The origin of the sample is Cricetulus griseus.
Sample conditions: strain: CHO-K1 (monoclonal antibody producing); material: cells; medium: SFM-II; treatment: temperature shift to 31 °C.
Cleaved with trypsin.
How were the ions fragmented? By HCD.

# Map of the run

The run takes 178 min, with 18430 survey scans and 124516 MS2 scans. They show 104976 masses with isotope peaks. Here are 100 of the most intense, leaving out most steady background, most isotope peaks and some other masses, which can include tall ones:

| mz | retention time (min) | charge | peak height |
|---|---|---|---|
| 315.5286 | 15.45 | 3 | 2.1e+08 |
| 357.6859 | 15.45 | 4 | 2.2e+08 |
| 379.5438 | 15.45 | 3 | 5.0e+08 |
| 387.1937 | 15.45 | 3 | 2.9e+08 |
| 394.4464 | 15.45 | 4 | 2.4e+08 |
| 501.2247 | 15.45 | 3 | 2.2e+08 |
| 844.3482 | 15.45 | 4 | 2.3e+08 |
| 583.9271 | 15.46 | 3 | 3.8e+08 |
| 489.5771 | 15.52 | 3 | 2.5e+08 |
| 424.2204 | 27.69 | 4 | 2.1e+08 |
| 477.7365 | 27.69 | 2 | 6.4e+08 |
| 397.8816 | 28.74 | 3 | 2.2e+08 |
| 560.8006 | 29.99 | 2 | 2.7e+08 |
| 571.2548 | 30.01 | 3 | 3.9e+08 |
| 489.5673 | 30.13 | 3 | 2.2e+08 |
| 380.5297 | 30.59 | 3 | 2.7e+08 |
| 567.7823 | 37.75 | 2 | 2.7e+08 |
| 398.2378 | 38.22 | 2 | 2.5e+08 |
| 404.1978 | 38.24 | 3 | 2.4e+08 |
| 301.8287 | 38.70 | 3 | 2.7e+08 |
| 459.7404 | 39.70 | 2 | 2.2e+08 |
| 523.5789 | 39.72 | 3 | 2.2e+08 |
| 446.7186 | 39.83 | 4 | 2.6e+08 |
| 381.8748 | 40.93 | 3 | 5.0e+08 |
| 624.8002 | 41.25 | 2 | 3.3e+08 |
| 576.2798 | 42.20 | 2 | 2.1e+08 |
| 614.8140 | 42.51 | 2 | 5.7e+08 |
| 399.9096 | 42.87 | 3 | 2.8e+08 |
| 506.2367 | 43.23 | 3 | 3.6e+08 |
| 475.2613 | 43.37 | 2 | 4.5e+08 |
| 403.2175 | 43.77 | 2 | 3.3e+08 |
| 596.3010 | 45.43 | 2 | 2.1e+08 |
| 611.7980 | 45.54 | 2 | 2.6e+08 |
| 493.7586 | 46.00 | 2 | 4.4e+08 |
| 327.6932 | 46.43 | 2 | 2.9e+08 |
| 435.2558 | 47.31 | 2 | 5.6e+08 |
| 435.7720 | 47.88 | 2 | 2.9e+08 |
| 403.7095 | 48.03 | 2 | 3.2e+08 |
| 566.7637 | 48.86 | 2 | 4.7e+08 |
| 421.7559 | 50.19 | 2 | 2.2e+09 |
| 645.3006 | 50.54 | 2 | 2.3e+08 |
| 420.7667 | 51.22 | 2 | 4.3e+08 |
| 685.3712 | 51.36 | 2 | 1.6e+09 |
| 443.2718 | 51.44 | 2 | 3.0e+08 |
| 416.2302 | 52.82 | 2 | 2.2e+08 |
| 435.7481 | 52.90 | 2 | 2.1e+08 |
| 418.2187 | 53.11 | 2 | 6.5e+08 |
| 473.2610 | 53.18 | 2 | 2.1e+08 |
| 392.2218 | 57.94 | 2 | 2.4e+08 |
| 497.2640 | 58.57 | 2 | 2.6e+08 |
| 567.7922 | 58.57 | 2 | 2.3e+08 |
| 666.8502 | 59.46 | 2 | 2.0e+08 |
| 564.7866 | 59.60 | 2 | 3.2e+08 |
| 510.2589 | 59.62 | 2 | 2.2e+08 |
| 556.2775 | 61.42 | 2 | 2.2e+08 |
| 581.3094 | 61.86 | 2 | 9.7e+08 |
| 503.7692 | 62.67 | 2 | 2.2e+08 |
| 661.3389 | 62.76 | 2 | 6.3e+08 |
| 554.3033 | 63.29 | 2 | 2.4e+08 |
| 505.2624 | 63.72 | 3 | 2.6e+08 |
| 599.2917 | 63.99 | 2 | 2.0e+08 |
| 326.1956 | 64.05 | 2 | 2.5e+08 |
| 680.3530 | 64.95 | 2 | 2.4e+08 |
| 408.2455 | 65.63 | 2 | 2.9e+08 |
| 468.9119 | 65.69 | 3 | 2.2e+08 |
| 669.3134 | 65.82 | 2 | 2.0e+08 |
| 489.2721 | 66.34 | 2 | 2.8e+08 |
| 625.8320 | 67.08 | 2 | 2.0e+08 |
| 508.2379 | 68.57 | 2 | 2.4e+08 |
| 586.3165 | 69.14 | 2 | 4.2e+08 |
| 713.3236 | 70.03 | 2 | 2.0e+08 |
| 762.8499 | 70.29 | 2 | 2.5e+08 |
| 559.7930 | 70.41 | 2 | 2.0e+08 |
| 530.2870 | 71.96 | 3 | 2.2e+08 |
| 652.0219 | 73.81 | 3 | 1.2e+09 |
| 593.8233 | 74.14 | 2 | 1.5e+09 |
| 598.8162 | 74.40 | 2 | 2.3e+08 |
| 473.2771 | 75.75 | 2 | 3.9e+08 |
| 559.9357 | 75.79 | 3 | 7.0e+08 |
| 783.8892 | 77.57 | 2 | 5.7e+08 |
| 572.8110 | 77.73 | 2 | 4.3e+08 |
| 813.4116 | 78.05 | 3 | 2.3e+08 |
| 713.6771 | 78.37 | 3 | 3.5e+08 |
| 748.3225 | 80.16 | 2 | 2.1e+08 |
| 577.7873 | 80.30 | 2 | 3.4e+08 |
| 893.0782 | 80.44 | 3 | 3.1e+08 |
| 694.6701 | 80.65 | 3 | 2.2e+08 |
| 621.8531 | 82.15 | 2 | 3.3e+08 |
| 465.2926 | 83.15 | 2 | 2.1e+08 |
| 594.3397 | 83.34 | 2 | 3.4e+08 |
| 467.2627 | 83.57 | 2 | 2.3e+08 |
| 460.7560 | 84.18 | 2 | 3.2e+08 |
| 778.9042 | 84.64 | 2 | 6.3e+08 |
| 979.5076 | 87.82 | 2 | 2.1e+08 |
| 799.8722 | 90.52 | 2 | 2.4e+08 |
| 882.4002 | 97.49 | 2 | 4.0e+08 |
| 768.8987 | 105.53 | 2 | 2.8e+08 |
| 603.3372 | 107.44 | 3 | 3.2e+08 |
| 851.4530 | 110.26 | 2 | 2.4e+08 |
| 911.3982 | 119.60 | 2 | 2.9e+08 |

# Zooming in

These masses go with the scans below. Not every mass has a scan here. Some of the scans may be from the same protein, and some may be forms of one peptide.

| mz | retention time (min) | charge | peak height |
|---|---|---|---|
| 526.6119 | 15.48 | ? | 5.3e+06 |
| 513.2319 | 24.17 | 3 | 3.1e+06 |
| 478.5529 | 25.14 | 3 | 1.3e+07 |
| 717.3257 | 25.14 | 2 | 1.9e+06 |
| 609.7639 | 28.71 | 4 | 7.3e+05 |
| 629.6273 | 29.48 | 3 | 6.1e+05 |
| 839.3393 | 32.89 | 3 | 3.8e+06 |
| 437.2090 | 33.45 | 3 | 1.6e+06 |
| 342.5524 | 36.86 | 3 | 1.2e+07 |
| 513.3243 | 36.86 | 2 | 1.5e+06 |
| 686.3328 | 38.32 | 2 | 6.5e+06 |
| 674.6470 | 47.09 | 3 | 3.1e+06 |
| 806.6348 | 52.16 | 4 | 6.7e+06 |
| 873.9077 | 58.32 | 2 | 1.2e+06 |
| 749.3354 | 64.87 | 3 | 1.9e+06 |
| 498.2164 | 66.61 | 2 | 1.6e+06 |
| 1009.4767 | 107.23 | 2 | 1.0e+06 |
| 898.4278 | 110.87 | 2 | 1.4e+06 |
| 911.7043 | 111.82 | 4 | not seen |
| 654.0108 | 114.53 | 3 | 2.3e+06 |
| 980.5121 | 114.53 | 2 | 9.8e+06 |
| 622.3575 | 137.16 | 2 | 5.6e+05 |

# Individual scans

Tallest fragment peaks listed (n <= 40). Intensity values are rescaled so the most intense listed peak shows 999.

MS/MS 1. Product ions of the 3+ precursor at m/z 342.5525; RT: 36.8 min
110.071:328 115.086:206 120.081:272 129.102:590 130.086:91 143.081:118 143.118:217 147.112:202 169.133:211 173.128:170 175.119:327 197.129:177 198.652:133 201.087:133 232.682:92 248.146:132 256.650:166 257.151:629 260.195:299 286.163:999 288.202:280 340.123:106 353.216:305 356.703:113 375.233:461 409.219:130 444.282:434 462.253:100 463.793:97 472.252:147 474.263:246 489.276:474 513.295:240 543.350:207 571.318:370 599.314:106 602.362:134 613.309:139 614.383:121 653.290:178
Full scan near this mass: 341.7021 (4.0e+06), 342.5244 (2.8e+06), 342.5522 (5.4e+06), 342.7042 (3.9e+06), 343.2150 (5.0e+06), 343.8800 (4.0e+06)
Likeliest peptide: VKPVLNSIR (0.99)
Interpreted peaks: 175.119 y1, 288.202 y2, 375.233 y3, 463.793 y8(2+), 472.252 y4-NH3, 489.276 y4, 602.362 y5

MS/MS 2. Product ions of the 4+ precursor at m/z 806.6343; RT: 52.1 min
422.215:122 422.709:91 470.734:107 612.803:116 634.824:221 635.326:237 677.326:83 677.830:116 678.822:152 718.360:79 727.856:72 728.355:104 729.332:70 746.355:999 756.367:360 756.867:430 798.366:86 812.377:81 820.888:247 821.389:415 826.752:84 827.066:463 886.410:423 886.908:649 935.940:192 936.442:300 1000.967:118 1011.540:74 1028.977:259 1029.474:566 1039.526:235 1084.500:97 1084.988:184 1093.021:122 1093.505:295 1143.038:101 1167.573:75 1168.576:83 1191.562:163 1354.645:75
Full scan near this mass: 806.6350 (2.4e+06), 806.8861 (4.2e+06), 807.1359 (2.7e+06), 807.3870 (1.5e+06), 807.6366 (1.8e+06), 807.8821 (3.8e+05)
Likeliest peptide: RPQYSNPPVQGEVMEGADNQGAGEQGRPVR (0.90)
Interpreted peaks: 470.734 b8(2+), 612.803 b11(2+), 634.824 y12(2+), 635.326 y12(2+) isotope, 677.326 b12(2+), 677.830 b12(2+) isotope, 718.360 a6, 727.856 y14(2+), 728.355 b6-H2O, 729.332 b6-NH3, 746.355 b6, 756.367 y15(2+), 756.867 y15(2+) isotope, 812.377 y16-NH3(2+), 820.888 y16(2+), 821.389 y16(2+) isotope, 886.410 y17(2+), 886.908 y17(2+) isotope, 935.940 y18(2+), 936.442 y18(2+) isotope, 1011.540 a9, 1028.977 y20(2+), 1029.474 y20(2+) isotope, 1039.526 b9, 1084.500 y21-NH3(2+), 1167.573 b10, 1168.576 b10 isotope

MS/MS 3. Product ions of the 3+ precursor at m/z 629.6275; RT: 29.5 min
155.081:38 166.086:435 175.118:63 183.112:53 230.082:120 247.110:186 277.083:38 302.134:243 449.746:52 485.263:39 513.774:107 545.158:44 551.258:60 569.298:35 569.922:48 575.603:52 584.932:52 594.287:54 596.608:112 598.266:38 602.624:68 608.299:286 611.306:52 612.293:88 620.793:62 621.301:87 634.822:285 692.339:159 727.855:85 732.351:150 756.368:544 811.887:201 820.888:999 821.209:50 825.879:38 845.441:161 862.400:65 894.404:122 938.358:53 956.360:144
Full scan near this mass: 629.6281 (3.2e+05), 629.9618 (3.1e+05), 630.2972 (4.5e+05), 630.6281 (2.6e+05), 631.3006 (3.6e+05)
Compared with scan 2, this peptide measures about 1336.65 Da lighter. Recurring here: scan 2's y12(2+), y14(2+), y15(2+) and y16(2+).
Likeliest peptide: VM(ox)EGADNQGAGEQGRPVR (0.99)
Interpreted peaks: 175.118 y1, 183.112 b2-CH4SO, 247.110 b2, 277.083 internal-M(ox)E, 449.746 y8(2+), 485.263 y9(2+), 513.774 y10(2+), 596.608 y17(3+), 608.299 precursor-CH4SO(3+), 634.822 y12(2+), 692.339 y13(2+), 727.855 y14(2+), 756.368 y15(2+), 811.887 y16-H2O(2+), 820.888 y16(2+), 862.400 y17-CH4SO(2+), 894.404 y17(2+)

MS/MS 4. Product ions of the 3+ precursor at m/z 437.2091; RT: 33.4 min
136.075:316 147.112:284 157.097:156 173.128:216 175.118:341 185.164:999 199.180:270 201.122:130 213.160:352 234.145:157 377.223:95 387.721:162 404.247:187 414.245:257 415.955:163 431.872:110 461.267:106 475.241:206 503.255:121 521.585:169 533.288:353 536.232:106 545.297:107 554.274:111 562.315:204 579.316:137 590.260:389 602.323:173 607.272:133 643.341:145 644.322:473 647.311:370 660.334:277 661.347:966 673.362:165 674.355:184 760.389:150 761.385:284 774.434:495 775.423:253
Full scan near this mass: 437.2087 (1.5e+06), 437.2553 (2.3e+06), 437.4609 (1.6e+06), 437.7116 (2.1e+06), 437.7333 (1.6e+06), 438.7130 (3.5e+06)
Likeliest peptide: KYDEALDYHR (0.90)
Interpreted peaks: 136.075 imm(Y), 175.118 y1, 475.241 y3, 536.232 b4, 590.260 y4, 607.272 b5

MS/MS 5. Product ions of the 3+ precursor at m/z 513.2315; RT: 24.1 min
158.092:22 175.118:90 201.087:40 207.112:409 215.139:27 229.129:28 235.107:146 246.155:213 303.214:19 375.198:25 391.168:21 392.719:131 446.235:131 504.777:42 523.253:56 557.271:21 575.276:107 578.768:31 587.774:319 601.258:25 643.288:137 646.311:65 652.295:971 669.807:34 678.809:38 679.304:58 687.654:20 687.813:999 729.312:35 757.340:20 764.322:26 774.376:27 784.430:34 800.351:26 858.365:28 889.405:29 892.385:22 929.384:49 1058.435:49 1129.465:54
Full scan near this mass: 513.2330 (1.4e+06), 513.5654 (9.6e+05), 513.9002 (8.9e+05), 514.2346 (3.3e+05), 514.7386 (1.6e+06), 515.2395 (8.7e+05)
Likeliest peptide: YAEERDQAEAEAR (0.99)
Interpreted peaks: 158.092 y1-NH3, 175.118 y1, 201.087 internal-AE, 207.112 a2, 229.129 y2-NH3, 235.107 b2, 246.155 y2, 375.198 y3, 446.235 y4, 523.253 y9(2+), 557.271 y5-H2O, 575.276 y5, 578.768 y10-H2O(2+), 587.774 y10(2+), 643.288 y11-H2O(2+), 646.311 y6, 652.295 y11(2+), 678.809 y12-H2O(2+), 679.304 y12-NH3(2+), 687.813 y12(2+), 757.340 y7-NH3, 764.322 b6, 774.376 y7, 889.405 y8, 892.385 b7

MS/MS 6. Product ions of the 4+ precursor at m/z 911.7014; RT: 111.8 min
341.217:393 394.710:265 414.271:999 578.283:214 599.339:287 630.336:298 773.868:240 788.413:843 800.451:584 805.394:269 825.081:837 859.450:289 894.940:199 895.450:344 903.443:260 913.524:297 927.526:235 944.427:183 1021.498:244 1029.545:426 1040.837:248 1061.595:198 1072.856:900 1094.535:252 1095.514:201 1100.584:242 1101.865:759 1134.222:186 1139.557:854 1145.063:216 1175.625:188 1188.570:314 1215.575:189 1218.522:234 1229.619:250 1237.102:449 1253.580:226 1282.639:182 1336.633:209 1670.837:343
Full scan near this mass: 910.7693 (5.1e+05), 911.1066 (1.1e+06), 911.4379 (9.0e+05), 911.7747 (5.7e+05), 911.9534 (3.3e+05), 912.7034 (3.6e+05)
Likeliest peptide: NIISPPWDFRDFEVEKPNTEEAGLAPLENSTK (0.90)
Interpreted peaks: 341.217 b3, 394.710 y7(2+), 578.283 y5, 788.413 y7, 859.450 y8, 1029.545 y10, 1072.856 y28(3+), 1100.584 y11, 1101.865 y29(3+), 1139.557 y30(3+), 1336.633 b23(2+), 1670.837 y16

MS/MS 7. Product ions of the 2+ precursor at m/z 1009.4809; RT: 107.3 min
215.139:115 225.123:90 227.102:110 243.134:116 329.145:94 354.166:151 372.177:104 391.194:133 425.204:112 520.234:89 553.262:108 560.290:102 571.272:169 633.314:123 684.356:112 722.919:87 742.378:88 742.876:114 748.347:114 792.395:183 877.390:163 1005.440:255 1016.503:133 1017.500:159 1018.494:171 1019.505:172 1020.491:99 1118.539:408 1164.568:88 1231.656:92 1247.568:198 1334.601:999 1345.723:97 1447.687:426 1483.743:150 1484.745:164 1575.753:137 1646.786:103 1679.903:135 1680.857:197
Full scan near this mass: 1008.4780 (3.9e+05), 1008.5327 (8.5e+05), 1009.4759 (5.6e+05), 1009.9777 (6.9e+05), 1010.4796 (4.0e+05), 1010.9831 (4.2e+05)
Likeliest peptide: ELEAQISELQEDLESER (0.99)
Interpreted peaks: 215.139 a2, 225.123 b2-H2O, 243.134 b2, 329.145 internal-EAQ, 354.166 b3-H2O, 372.177 b3, 391.194 y3, 425.204 b4-H2O, 520.234 y4, 553.262 b5-H2O, 571.272 b5, 633.314 y5, 684.356 b6, 748.347 y6, 877.390 y7, 1005.440 y8, 1118.539 y9, 1247.568 y10, 1334.601 y11, 1447.687 y12, 1575.753 y13, 1646.786 y14

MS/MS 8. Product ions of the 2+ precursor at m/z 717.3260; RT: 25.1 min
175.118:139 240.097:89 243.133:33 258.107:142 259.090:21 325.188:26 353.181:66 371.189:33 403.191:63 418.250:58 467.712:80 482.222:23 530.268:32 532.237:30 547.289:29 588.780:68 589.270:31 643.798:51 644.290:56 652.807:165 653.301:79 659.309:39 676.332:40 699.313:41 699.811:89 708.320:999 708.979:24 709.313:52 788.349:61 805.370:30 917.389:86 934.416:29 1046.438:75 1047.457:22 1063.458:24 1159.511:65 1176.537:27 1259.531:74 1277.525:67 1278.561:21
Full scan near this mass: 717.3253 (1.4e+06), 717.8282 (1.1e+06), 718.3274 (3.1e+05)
Likeliest peptide: EQLEEEEESRR (0.99)
Interpreted peaks: 175.118 y1, 240.097 b2-H2O, 243.133 internal-LE, 258.107 b2, 259.090 internal-EE, 353.181 b3-H2O, 371.189 b3, 403.191 y6(2+), 418.250 y3, 467.712 y7(2+), 482.222 b4-H2O, 530.268 y4-NH3, 532.237 y8(2+), 547.289 y4, 588.780 y9(2+), 643.798 y10-H2O(2+), 644.290 y10-NH3(2+), 652.807 y10(2+), 659.309 y5-NH3, 676.332 y5, 708.320 precursor-H2O(2+), 788.349 y6-NH3, 805.370 y6, 917.389 y7-NH3, 934.416 y7, 1046.438 y8-NH3, 1063.458 y8, 1159.511 y9-NH3, 1176.537 y9, 1259.531 b10

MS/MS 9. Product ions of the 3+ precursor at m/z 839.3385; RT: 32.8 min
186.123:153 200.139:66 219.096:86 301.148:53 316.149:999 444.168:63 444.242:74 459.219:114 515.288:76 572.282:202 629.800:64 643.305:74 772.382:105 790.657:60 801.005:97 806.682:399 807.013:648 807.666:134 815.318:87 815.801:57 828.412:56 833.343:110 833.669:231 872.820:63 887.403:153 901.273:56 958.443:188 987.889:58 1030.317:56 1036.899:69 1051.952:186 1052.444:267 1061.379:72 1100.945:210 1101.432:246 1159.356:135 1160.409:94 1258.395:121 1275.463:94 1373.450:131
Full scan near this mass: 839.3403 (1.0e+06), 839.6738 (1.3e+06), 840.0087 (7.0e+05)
Likeliest peptide: KGTGDC(cam)S(ph)DEEVDGKADGAEAKPAE (0.95)
Interpreted peaks: 186.123 b2, 200.139 internal-KA, 219.096 y2, 301.148 internal-DGK, 316.149 y3, 444.242 y4, 459.219 b5, 515.288 y5, 572.282 y12(2+), 629.800 y13(2+), 772.382 y8, 806.682 precursor-H3PO4(3+), 807.013 precursor-H3PO4(3+) isotope, 815.318 b15(2+), 833.343 precursor-H2O(3+), 833.669 precursor-NH3(3+), 872.820 b16(2+), 887.403 y9, 901.273 b8, 958.443 y10, 987.889 b20-H3PO4(2+), 1030.317 b9, 1036.899 b20(2+), 1051.952 b21-H3PO4(2+), 1061.379 b10-H3PO4, 1100.945 b21(2+), 1159.356 b10, 1275.463 b12-H3PO4, 1373.450 b12

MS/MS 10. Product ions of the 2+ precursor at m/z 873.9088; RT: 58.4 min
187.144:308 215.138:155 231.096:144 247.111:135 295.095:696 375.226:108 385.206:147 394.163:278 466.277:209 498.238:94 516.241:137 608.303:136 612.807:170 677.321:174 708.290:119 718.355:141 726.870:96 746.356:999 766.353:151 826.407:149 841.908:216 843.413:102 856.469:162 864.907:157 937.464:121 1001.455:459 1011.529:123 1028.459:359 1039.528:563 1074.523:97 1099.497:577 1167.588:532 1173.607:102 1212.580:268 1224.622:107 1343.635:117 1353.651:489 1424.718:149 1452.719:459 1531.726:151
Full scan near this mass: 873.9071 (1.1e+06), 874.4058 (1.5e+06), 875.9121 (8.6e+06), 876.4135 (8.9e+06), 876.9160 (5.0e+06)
Against scan 2, the neutral mass is about 1476.71 Da lighter. Recurring here: that scan's b6, b9, b10 and b11(2+).
Likeliest peptide: RPQYSNPPVQGEVM(ox)E (0.99)
Interpreted peaks: 231.096 y2-CH4SO, 247.111 internal-VM(ox), 295.095 y2, 394.163 y3, 608.303 internal-PPVQGE, 612.807 b11(2+), 708.290 y6, 718.355 b13-NH3(2+), 726.870 b13(2+), 746.356 b6, 841.908 precursor-CH4SO(2+), 843.413 b7, 864.907 precursor-H2O(2+), 937.464 y9-CH4SO, 1001.455 y9, 1011.529 a9, 1039.528 b9, 1167.588 b10, 1353.651 b12, 1424.718 a13, 1452.719 b13

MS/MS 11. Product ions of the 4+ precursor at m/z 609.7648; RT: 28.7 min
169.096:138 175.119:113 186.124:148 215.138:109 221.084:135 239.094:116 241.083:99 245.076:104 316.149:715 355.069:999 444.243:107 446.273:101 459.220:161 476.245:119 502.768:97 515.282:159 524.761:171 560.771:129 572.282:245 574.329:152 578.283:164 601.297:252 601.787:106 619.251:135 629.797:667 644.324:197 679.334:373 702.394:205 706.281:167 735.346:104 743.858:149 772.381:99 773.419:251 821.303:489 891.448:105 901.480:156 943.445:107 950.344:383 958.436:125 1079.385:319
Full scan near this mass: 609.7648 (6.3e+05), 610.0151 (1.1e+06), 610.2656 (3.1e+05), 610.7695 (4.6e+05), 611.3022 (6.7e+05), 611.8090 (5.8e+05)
Relative to scan 9, this peptide measures about 79.96 Da lighter. The peaks in common include scan 9's b5, y3, y4, y5, y8, y10, y12(2+) and y13(2+). Moved by the same mass: that scan's b8 to 821.303, b9 to 950.344, b10 to 1079.385.
Likeliest peptide: KGTGDC(cam)SDEEVDGKADGAEAKPAE (0.99)
Interpreted peaks: 169.096 b2-NH3, 186.124 b2, 245.076 internal-DE, 316.149 y3, 444.243 y4, 459.220 b5, 515.282 y5, 572.282 y12(2+), 619.251 b6, 629.797 y13(2+), 644.324 y6, 679.334 y14(2+), 706.281 b7, 735.346 y15-NH3(2+), 743.858 y15(2+), 772.381 y8, 821.303 b8, 950.344 b9, 958.436 y10, 1079.385 b10

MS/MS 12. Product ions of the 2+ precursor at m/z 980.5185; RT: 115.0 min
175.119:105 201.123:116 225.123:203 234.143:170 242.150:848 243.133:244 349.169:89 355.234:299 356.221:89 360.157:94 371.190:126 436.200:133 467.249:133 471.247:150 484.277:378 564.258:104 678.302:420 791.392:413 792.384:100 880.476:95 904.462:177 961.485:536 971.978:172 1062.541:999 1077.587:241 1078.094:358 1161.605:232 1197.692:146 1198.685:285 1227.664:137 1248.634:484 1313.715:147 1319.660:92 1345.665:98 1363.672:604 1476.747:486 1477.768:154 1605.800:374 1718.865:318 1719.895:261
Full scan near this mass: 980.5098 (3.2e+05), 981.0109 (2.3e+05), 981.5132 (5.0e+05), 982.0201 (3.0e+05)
Likeliest peptide: LQLELDSVTGLLNQSDSK (0.90)
Interpreted peaks: 201.123 internal-VT, 225.123 b2-NH3, 234.143 y2, 242.150 b2, 243.133 internal-LE, 349.169 y3, 355.234 b3, 371.190 internal-QLE, 436.200 y4, 467.249 b4-NH3, 484.277 b4, 564.258 y5, 678.302 y6, 791.392 y7, 880.476 b8-H2O, 904.462 y8, 961.485 y9, 1062.541 y10, 1161.605 y11, 1248.634 y12, 1345.665 y13-H2O, 1363.672 y13, 1476.747 y14, 1605.800 y15, 1718.865 y16

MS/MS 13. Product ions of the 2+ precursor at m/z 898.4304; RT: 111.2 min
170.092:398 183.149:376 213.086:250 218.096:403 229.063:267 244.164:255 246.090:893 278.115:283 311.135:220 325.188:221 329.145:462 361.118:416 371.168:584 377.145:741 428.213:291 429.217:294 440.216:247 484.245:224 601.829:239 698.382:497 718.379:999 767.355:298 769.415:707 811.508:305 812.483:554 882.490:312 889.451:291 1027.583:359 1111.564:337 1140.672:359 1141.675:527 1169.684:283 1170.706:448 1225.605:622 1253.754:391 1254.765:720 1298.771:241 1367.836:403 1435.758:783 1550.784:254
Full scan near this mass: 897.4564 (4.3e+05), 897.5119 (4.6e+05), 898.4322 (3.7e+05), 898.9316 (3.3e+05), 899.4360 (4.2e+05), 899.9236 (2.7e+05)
Likeliest peptide: NMDPLNDNIATLLHQS (0.99)
Interpreted peaks: 213.086 internal-DP, 218.096 a2, 229.063 b2-NH3, 246.090 b2, 325.188 internal-PLN, 361.118 b3, 371.168 y3, 440.216 internal-DPLN, 484.245 y4, 698.382 y6, 718.379 y13(2+), 769.415 y7, 882.490 y8, 1111.564 y10, 1225.605 y11, 1435.758 y13, 1550.784 y14

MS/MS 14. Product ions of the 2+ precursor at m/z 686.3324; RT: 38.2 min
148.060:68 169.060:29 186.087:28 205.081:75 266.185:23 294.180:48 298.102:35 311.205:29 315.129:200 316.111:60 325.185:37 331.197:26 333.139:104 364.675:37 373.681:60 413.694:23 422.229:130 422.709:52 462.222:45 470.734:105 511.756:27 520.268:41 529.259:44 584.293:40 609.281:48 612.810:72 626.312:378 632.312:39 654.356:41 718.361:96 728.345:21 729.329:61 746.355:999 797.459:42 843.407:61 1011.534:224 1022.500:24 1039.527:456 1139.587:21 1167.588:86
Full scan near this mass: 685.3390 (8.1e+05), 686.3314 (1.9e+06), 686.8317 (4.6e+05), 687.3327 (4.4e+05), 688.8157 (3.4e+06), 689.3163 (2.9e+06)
Against scan 2, the neutral mass is about 1851.86 Da lighter. Shared peaks include scan 2's b6, b8(2+), b9, b10 and b11(2+).
Likeliest peptide: RPQYSNPPVQGE (0.99)
Interpreted peaks: 148.060 y1, 186.087 internal-QG, 205.081 y2, 294.180 internal-PPV, 315.129 y3-H2O, 316.111 y3-NH3, 325.185 internal-PVQ, 333.139 y3, 364.675 b6-H2O(2+), 373.681 b6(2+), 413.694 b7-NH3(2+), 462.222 b8-NH3(2+), 470.734 b8(2+), 511.756 b9-NH3(2+), 520.268 b9(2+), 529.259 y5, 584.293 b10(2+), 609.281 y6-NH3, 612.810 b11(2+), 626.312 y6, 632.312 b5, 718.361 a6, 728.345 b6-H2O, 729.329 b6-NH3, 746.355 b6, 843.407 b7, 1011.534 a9, 1022.500 b9-NH3, 1039.527 b9, 1139.587 a10, 1167.588 b10

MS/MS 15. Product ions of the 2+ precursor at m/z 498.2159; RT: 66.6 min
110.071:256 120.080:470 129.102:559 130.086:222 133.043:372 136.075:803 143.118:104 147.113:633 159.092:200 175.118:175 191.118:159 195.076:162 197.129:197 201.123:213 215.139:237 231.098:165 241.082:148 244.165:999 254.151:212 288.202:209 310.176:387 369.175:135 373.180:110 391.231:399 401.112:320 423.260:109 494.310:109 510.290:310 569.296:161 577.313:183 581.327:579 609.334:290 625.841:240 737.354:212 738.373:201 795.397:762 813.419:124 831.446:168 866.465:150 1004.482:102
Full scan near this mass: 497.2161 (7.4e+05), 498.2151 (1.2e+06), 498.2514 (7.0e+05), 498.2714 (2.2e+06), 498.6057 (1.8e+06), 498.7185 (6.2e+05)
Likeliest peptide: EEC(cam)WFPK (0.99)
Interpreted peaks: 120.080 imm(F), 129.102 y1-H2O, 130.086 y1-NH3, 133.043 imm(C(cam)), 147.113 y1, 159.092 imm(W), 231.098 a2, 241.082 b2-H2O, 244.165 y2, 369.175 y5(2+), 391.231 y3, 401.112 b3-H2O, 577.313 y4

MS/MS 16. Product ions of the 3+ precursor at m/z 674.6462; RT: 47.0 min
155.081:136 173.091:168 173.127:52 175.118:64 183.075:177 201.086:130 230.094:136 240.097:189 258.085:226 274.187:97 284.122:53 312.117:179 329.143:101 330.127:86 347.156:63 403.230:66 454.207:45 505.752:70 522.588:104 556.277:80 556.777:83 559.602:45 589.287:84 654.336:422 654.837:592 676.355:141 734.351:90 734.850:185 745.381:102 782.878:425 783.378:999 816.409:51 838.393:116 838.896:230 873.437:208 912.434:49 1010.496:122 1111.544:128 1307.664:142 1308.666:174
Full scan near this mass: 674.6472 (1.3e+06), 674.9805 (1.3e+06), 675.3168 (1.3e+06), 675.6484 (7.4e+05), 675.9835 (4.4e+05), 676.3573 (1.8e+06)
Likeliest peptide: EAEQPC(cam)PVTHGAGVADEVR (0.99)
Interpreted peaks: 173.091 a2, 175.118 y1, 183.075 b2-H2O, 201.086 b2, 274.187 y2, 312.117 b3-H2O, 329.143 internal-AEQ, 330.127 b3, 403.230 y3, 454.207 internal-PC(cam)PV, 505.752 y10(2+), 556.277 y11(2+), 556.777 y11(2+) isotope, 589.287 y5, 654.336 y13(2+), 654.837 y13(2+) isotope, 734.351 y14(2+), 745.381 y7, 782.878 y15(2+), 838.393 y16-NH3(2+), 838.896 y16-NH3(2+) isotope, 873.437 y9, 1010.496 y10, 1111.544 y11, 1307.664 y13, 1308.666 y13 isotope

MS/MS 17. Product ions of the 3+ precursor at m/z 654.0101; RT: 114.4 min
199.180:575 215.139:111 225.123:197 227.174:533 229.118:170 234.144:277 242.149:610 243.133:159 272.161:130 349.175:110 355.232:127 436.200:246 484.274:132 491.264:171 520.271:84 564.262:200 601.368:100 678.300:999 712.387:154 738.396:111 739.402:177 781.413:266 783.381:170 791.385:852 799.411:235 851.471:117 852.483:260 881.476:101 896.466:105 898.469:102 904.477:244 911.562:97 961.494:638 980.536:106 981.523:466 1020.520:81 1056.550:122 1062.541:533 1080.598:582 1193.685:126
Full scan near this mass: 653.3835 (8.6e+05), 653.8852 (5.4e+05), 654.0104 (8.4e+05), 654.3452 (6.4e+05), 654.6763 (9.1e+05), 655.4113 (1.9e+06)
Same neutral mass as scan 12, at another charge. Shared peaks include scan 12's y3, y4, y5, y6, y7, y8, y9 and y10.
Likeliest peptide: LQLELDSVTGLLNQSDSK (0.99)
Interpreted peaks: 199.180 internal-LL-CO, 215.139 internal-LE-CO, 225.123 b2-NH3, 227.174 internal-LL, 229.118 internal-LD, 234.144 y2, 242.149 b2, 243.133 internal-LE, 272.161 internal-TGL, 349.175 y3, 355.232 b3, 436.200 y4, 484.274 b4, 564.262 y5, 678.300 y6, 712.387 b6, 781.413 b7-H2O, 791.385 y7, 799.411 b7, 904.477 y8, 961.494 y9, 981.523 b9-H2O, 1056.550 b10, 1062.541 y10

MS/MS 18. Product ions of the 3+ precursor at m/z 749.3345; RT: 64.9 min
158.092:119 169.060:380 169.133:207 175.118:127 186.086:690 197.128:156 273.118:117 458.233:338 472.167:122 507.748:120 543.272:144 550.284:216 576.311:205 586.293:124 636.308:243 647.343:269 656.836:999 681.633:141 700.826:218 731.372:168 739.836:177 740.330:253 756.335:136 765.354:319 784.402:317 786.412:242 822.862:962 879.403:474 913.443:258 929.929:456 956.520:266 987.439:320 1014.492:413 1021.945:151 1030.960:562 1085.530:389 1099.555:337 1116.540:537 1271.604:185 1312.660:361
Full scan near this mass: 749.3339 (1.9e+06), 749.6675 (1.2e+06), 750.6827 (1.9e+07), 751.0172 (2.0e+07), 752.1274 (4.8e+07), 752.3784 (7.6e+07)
Likeliest peptide: ANSDTLDEEWATEHASQVSR (0.99)
Interpreted peaks: 158.092 a2, 169.060 b2-NH3, 175.118 y1, 186.086 b2, 273.118 b3, 472.167 b5-NH3, 507.748 y9(2+), 543.272 y10(2+), 576.311 y5, 636.308 y11(2+), 647.343 y6, 700.826 y12(2+), 756.335 y13-H2O(2+), 765.354 y13(2+), 784.402 y7, 822.862 y14(2+), 879.403 y15(2+), 913.443 y8, 929.929 y16(2+), 987.439 y17(2+), 1014.492 y9, 1021.945 y18-H2O(2+), 1030.960 y18(2+), 1085.530 y10, 1271.604 y11
Probable second peptide in the scan: GQPVC(cam)GLSLQPEGR, 2+, precursor 749.38. Ions: 458.233 y4, 586.293 y5, 786.412 y7, 1116.540 y10, 1312.660 y12

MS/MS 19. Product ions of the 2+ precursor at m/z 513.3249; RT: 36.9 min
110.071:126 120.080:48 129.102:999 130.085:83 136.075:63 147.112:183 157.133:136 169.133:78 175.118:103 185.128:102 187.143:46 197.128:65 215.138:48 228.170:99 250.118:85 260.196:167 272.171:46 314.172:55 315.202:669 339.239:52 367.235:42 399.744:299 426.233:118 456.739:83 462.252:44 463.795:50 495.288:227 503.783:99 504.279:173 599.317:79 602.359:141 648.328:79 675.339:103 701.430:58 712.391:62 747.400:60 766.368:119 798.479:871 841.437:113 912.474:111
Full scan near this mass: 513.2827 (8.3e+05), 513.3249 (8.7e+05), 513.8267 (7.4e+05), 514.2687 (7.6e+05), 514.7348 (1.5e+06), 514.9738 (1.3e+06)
Same neutral mass as scan 1, at another charge and at about the same time. Shared peaks include that scan's y1, y5 and y8(2+).
Likeliest peptide: VKPVLNSIR (0.99)
Interpreted peaks: 175.118 y1, 228.170 b2, 399.744 y7(2+), 463.795 y8(2+), 602.359 y5, 701.430 y6, 798.479 y7
Probable second peptide in the scan: LAELHSDLK, 2+, precursor 513.28. Ions: 147.112 y1, 185.128 b2, 260.196 y2, 314.172 b3, 462.252 y4, 599.317 y5, 766.368 b7, 841.437 y7, 912.474 y8

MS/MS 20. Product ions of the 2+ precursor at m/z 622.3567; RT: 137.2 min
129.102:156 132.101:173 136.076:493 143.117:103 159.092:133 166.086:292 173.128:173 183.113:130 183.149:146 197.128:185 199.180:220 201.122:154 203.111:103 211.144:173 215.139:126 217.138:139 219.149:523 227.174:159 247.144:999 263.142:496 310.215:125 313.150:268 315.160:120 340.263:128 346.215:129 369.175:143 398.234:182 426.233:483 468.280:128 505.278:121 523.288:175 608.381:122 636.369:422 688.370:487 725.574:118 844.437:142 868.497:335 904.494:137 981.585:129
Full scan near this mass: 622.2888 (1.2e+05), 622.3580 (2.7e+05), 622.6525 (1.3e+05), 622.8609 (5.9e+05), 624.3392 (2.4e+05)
Likeliest peptide: VFVPLPGSAIML (0.99)
Interpreted peaks: 132.101 y1, 219.149 a2, 247.144 b2, 263.142 y2, 310.215 internal-VPL, 313.150 internal-PGSA, 346.215 b3, 426.233 internal-PGSAI, 523.288 internal-PLPGSA, 688.370 y7, 868.497 b9, 981.585 b10

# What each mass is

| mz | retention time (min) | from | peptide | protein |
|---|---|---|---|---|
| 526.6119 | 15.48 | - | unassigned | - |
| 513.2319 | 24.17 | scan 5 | YAEERDQAEAEAR | Myh9 |
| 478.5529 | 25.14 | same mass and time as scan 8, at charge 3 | EQLEEEEESRR | Myh9 |
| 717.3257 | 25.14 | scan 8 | EQLEEEEESRR | Myh9 |
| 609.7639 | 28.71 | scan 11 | KGTGDC(cam)SDEEVDGKADGAEAKPAE | Myh9 |
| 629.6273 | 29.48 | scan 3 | VM(ox)EGADNQGAGEQGRPVR | Ybx1 |
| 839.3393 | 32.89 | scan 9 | KGTGDC(cam)S(ph)DEEVDGKADGAEAKPAE | Myh9 |
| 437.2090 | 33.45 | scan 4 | KYDEALDYHR | Cdc16 |
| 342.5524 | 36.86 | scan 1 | VKPVLNSIR | Myh9 |
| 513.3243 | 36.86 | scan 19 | VKPVLNSIR | Myh9 |
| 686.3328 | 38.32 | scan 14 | RPQYSNPPVQGE | Ybx1 |
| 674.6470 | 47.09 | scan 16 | EAEQPC(cam)PVTHGAGVADEVR | Ogfr |
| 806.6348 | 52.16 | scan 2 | RPQYSNPPVQGEVMEGADNQGAGEQGRPVR | Ybx1 |
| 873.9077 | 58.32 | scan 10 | RPQYSNPPVQGEVM(ox)E | Ybx1 |
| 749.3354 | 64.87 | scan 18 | ANSDTLDEEWATEHASQVSR | Odr4 |
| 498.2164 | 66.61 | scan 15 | EEC(cam)WFPK | Myh9 |
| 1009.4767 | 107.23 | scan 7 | ELEAQISELQEDLESER | Myh9 |
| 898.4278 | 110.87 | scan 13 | NMDPLNDNIATLLHQS | Myh9 |
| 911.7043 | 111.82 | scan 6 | NIISPPWDFRDFEVEKPNTEEAGLAPLENSTK | Cdc16 |
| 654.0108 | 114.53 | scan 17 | LQLELDSVTGLLNQSDSK | Myh9 |
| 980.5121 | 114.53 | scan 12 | LQLELDSVTGLLNQSDSK | Myh9 |
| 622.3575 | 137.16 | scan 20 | VFVPLPGSAIML | Odr4 |

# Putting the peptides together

- Scans 1, 5, 7, 8, 9, 11, 12, 13, 15, 17 and 19: 8 peptides of Myosin-9 (Myh9, A0A3L7I2J9). These scans cover residues 530-536, 588-603, 834-842, 1108-1124, 1278-1295, 1343-1353, 1460-1472 and 1937-1960 of its 1960 residues.
- Scans 2, 3, 10 and 14: 4 peptides of Y box protein 1 (Ybx1, A0A8C2LH34). These scans cover residues 203-232 of its 322 residues.
- Scans 4 and 6: 2 peptides of Cell division cycle protein 16 homolog isoform X1 (Cdc16, A0A9J7J4A3). These scans cover residues 486-495 and 583-614 of its 646 residues.
- Scans 18 and 20: 2 peptides of Protein odr-4 homolog (Odr4, G3GWV8). These scans cover residues 62-81 and 340-351 of its 448 residues.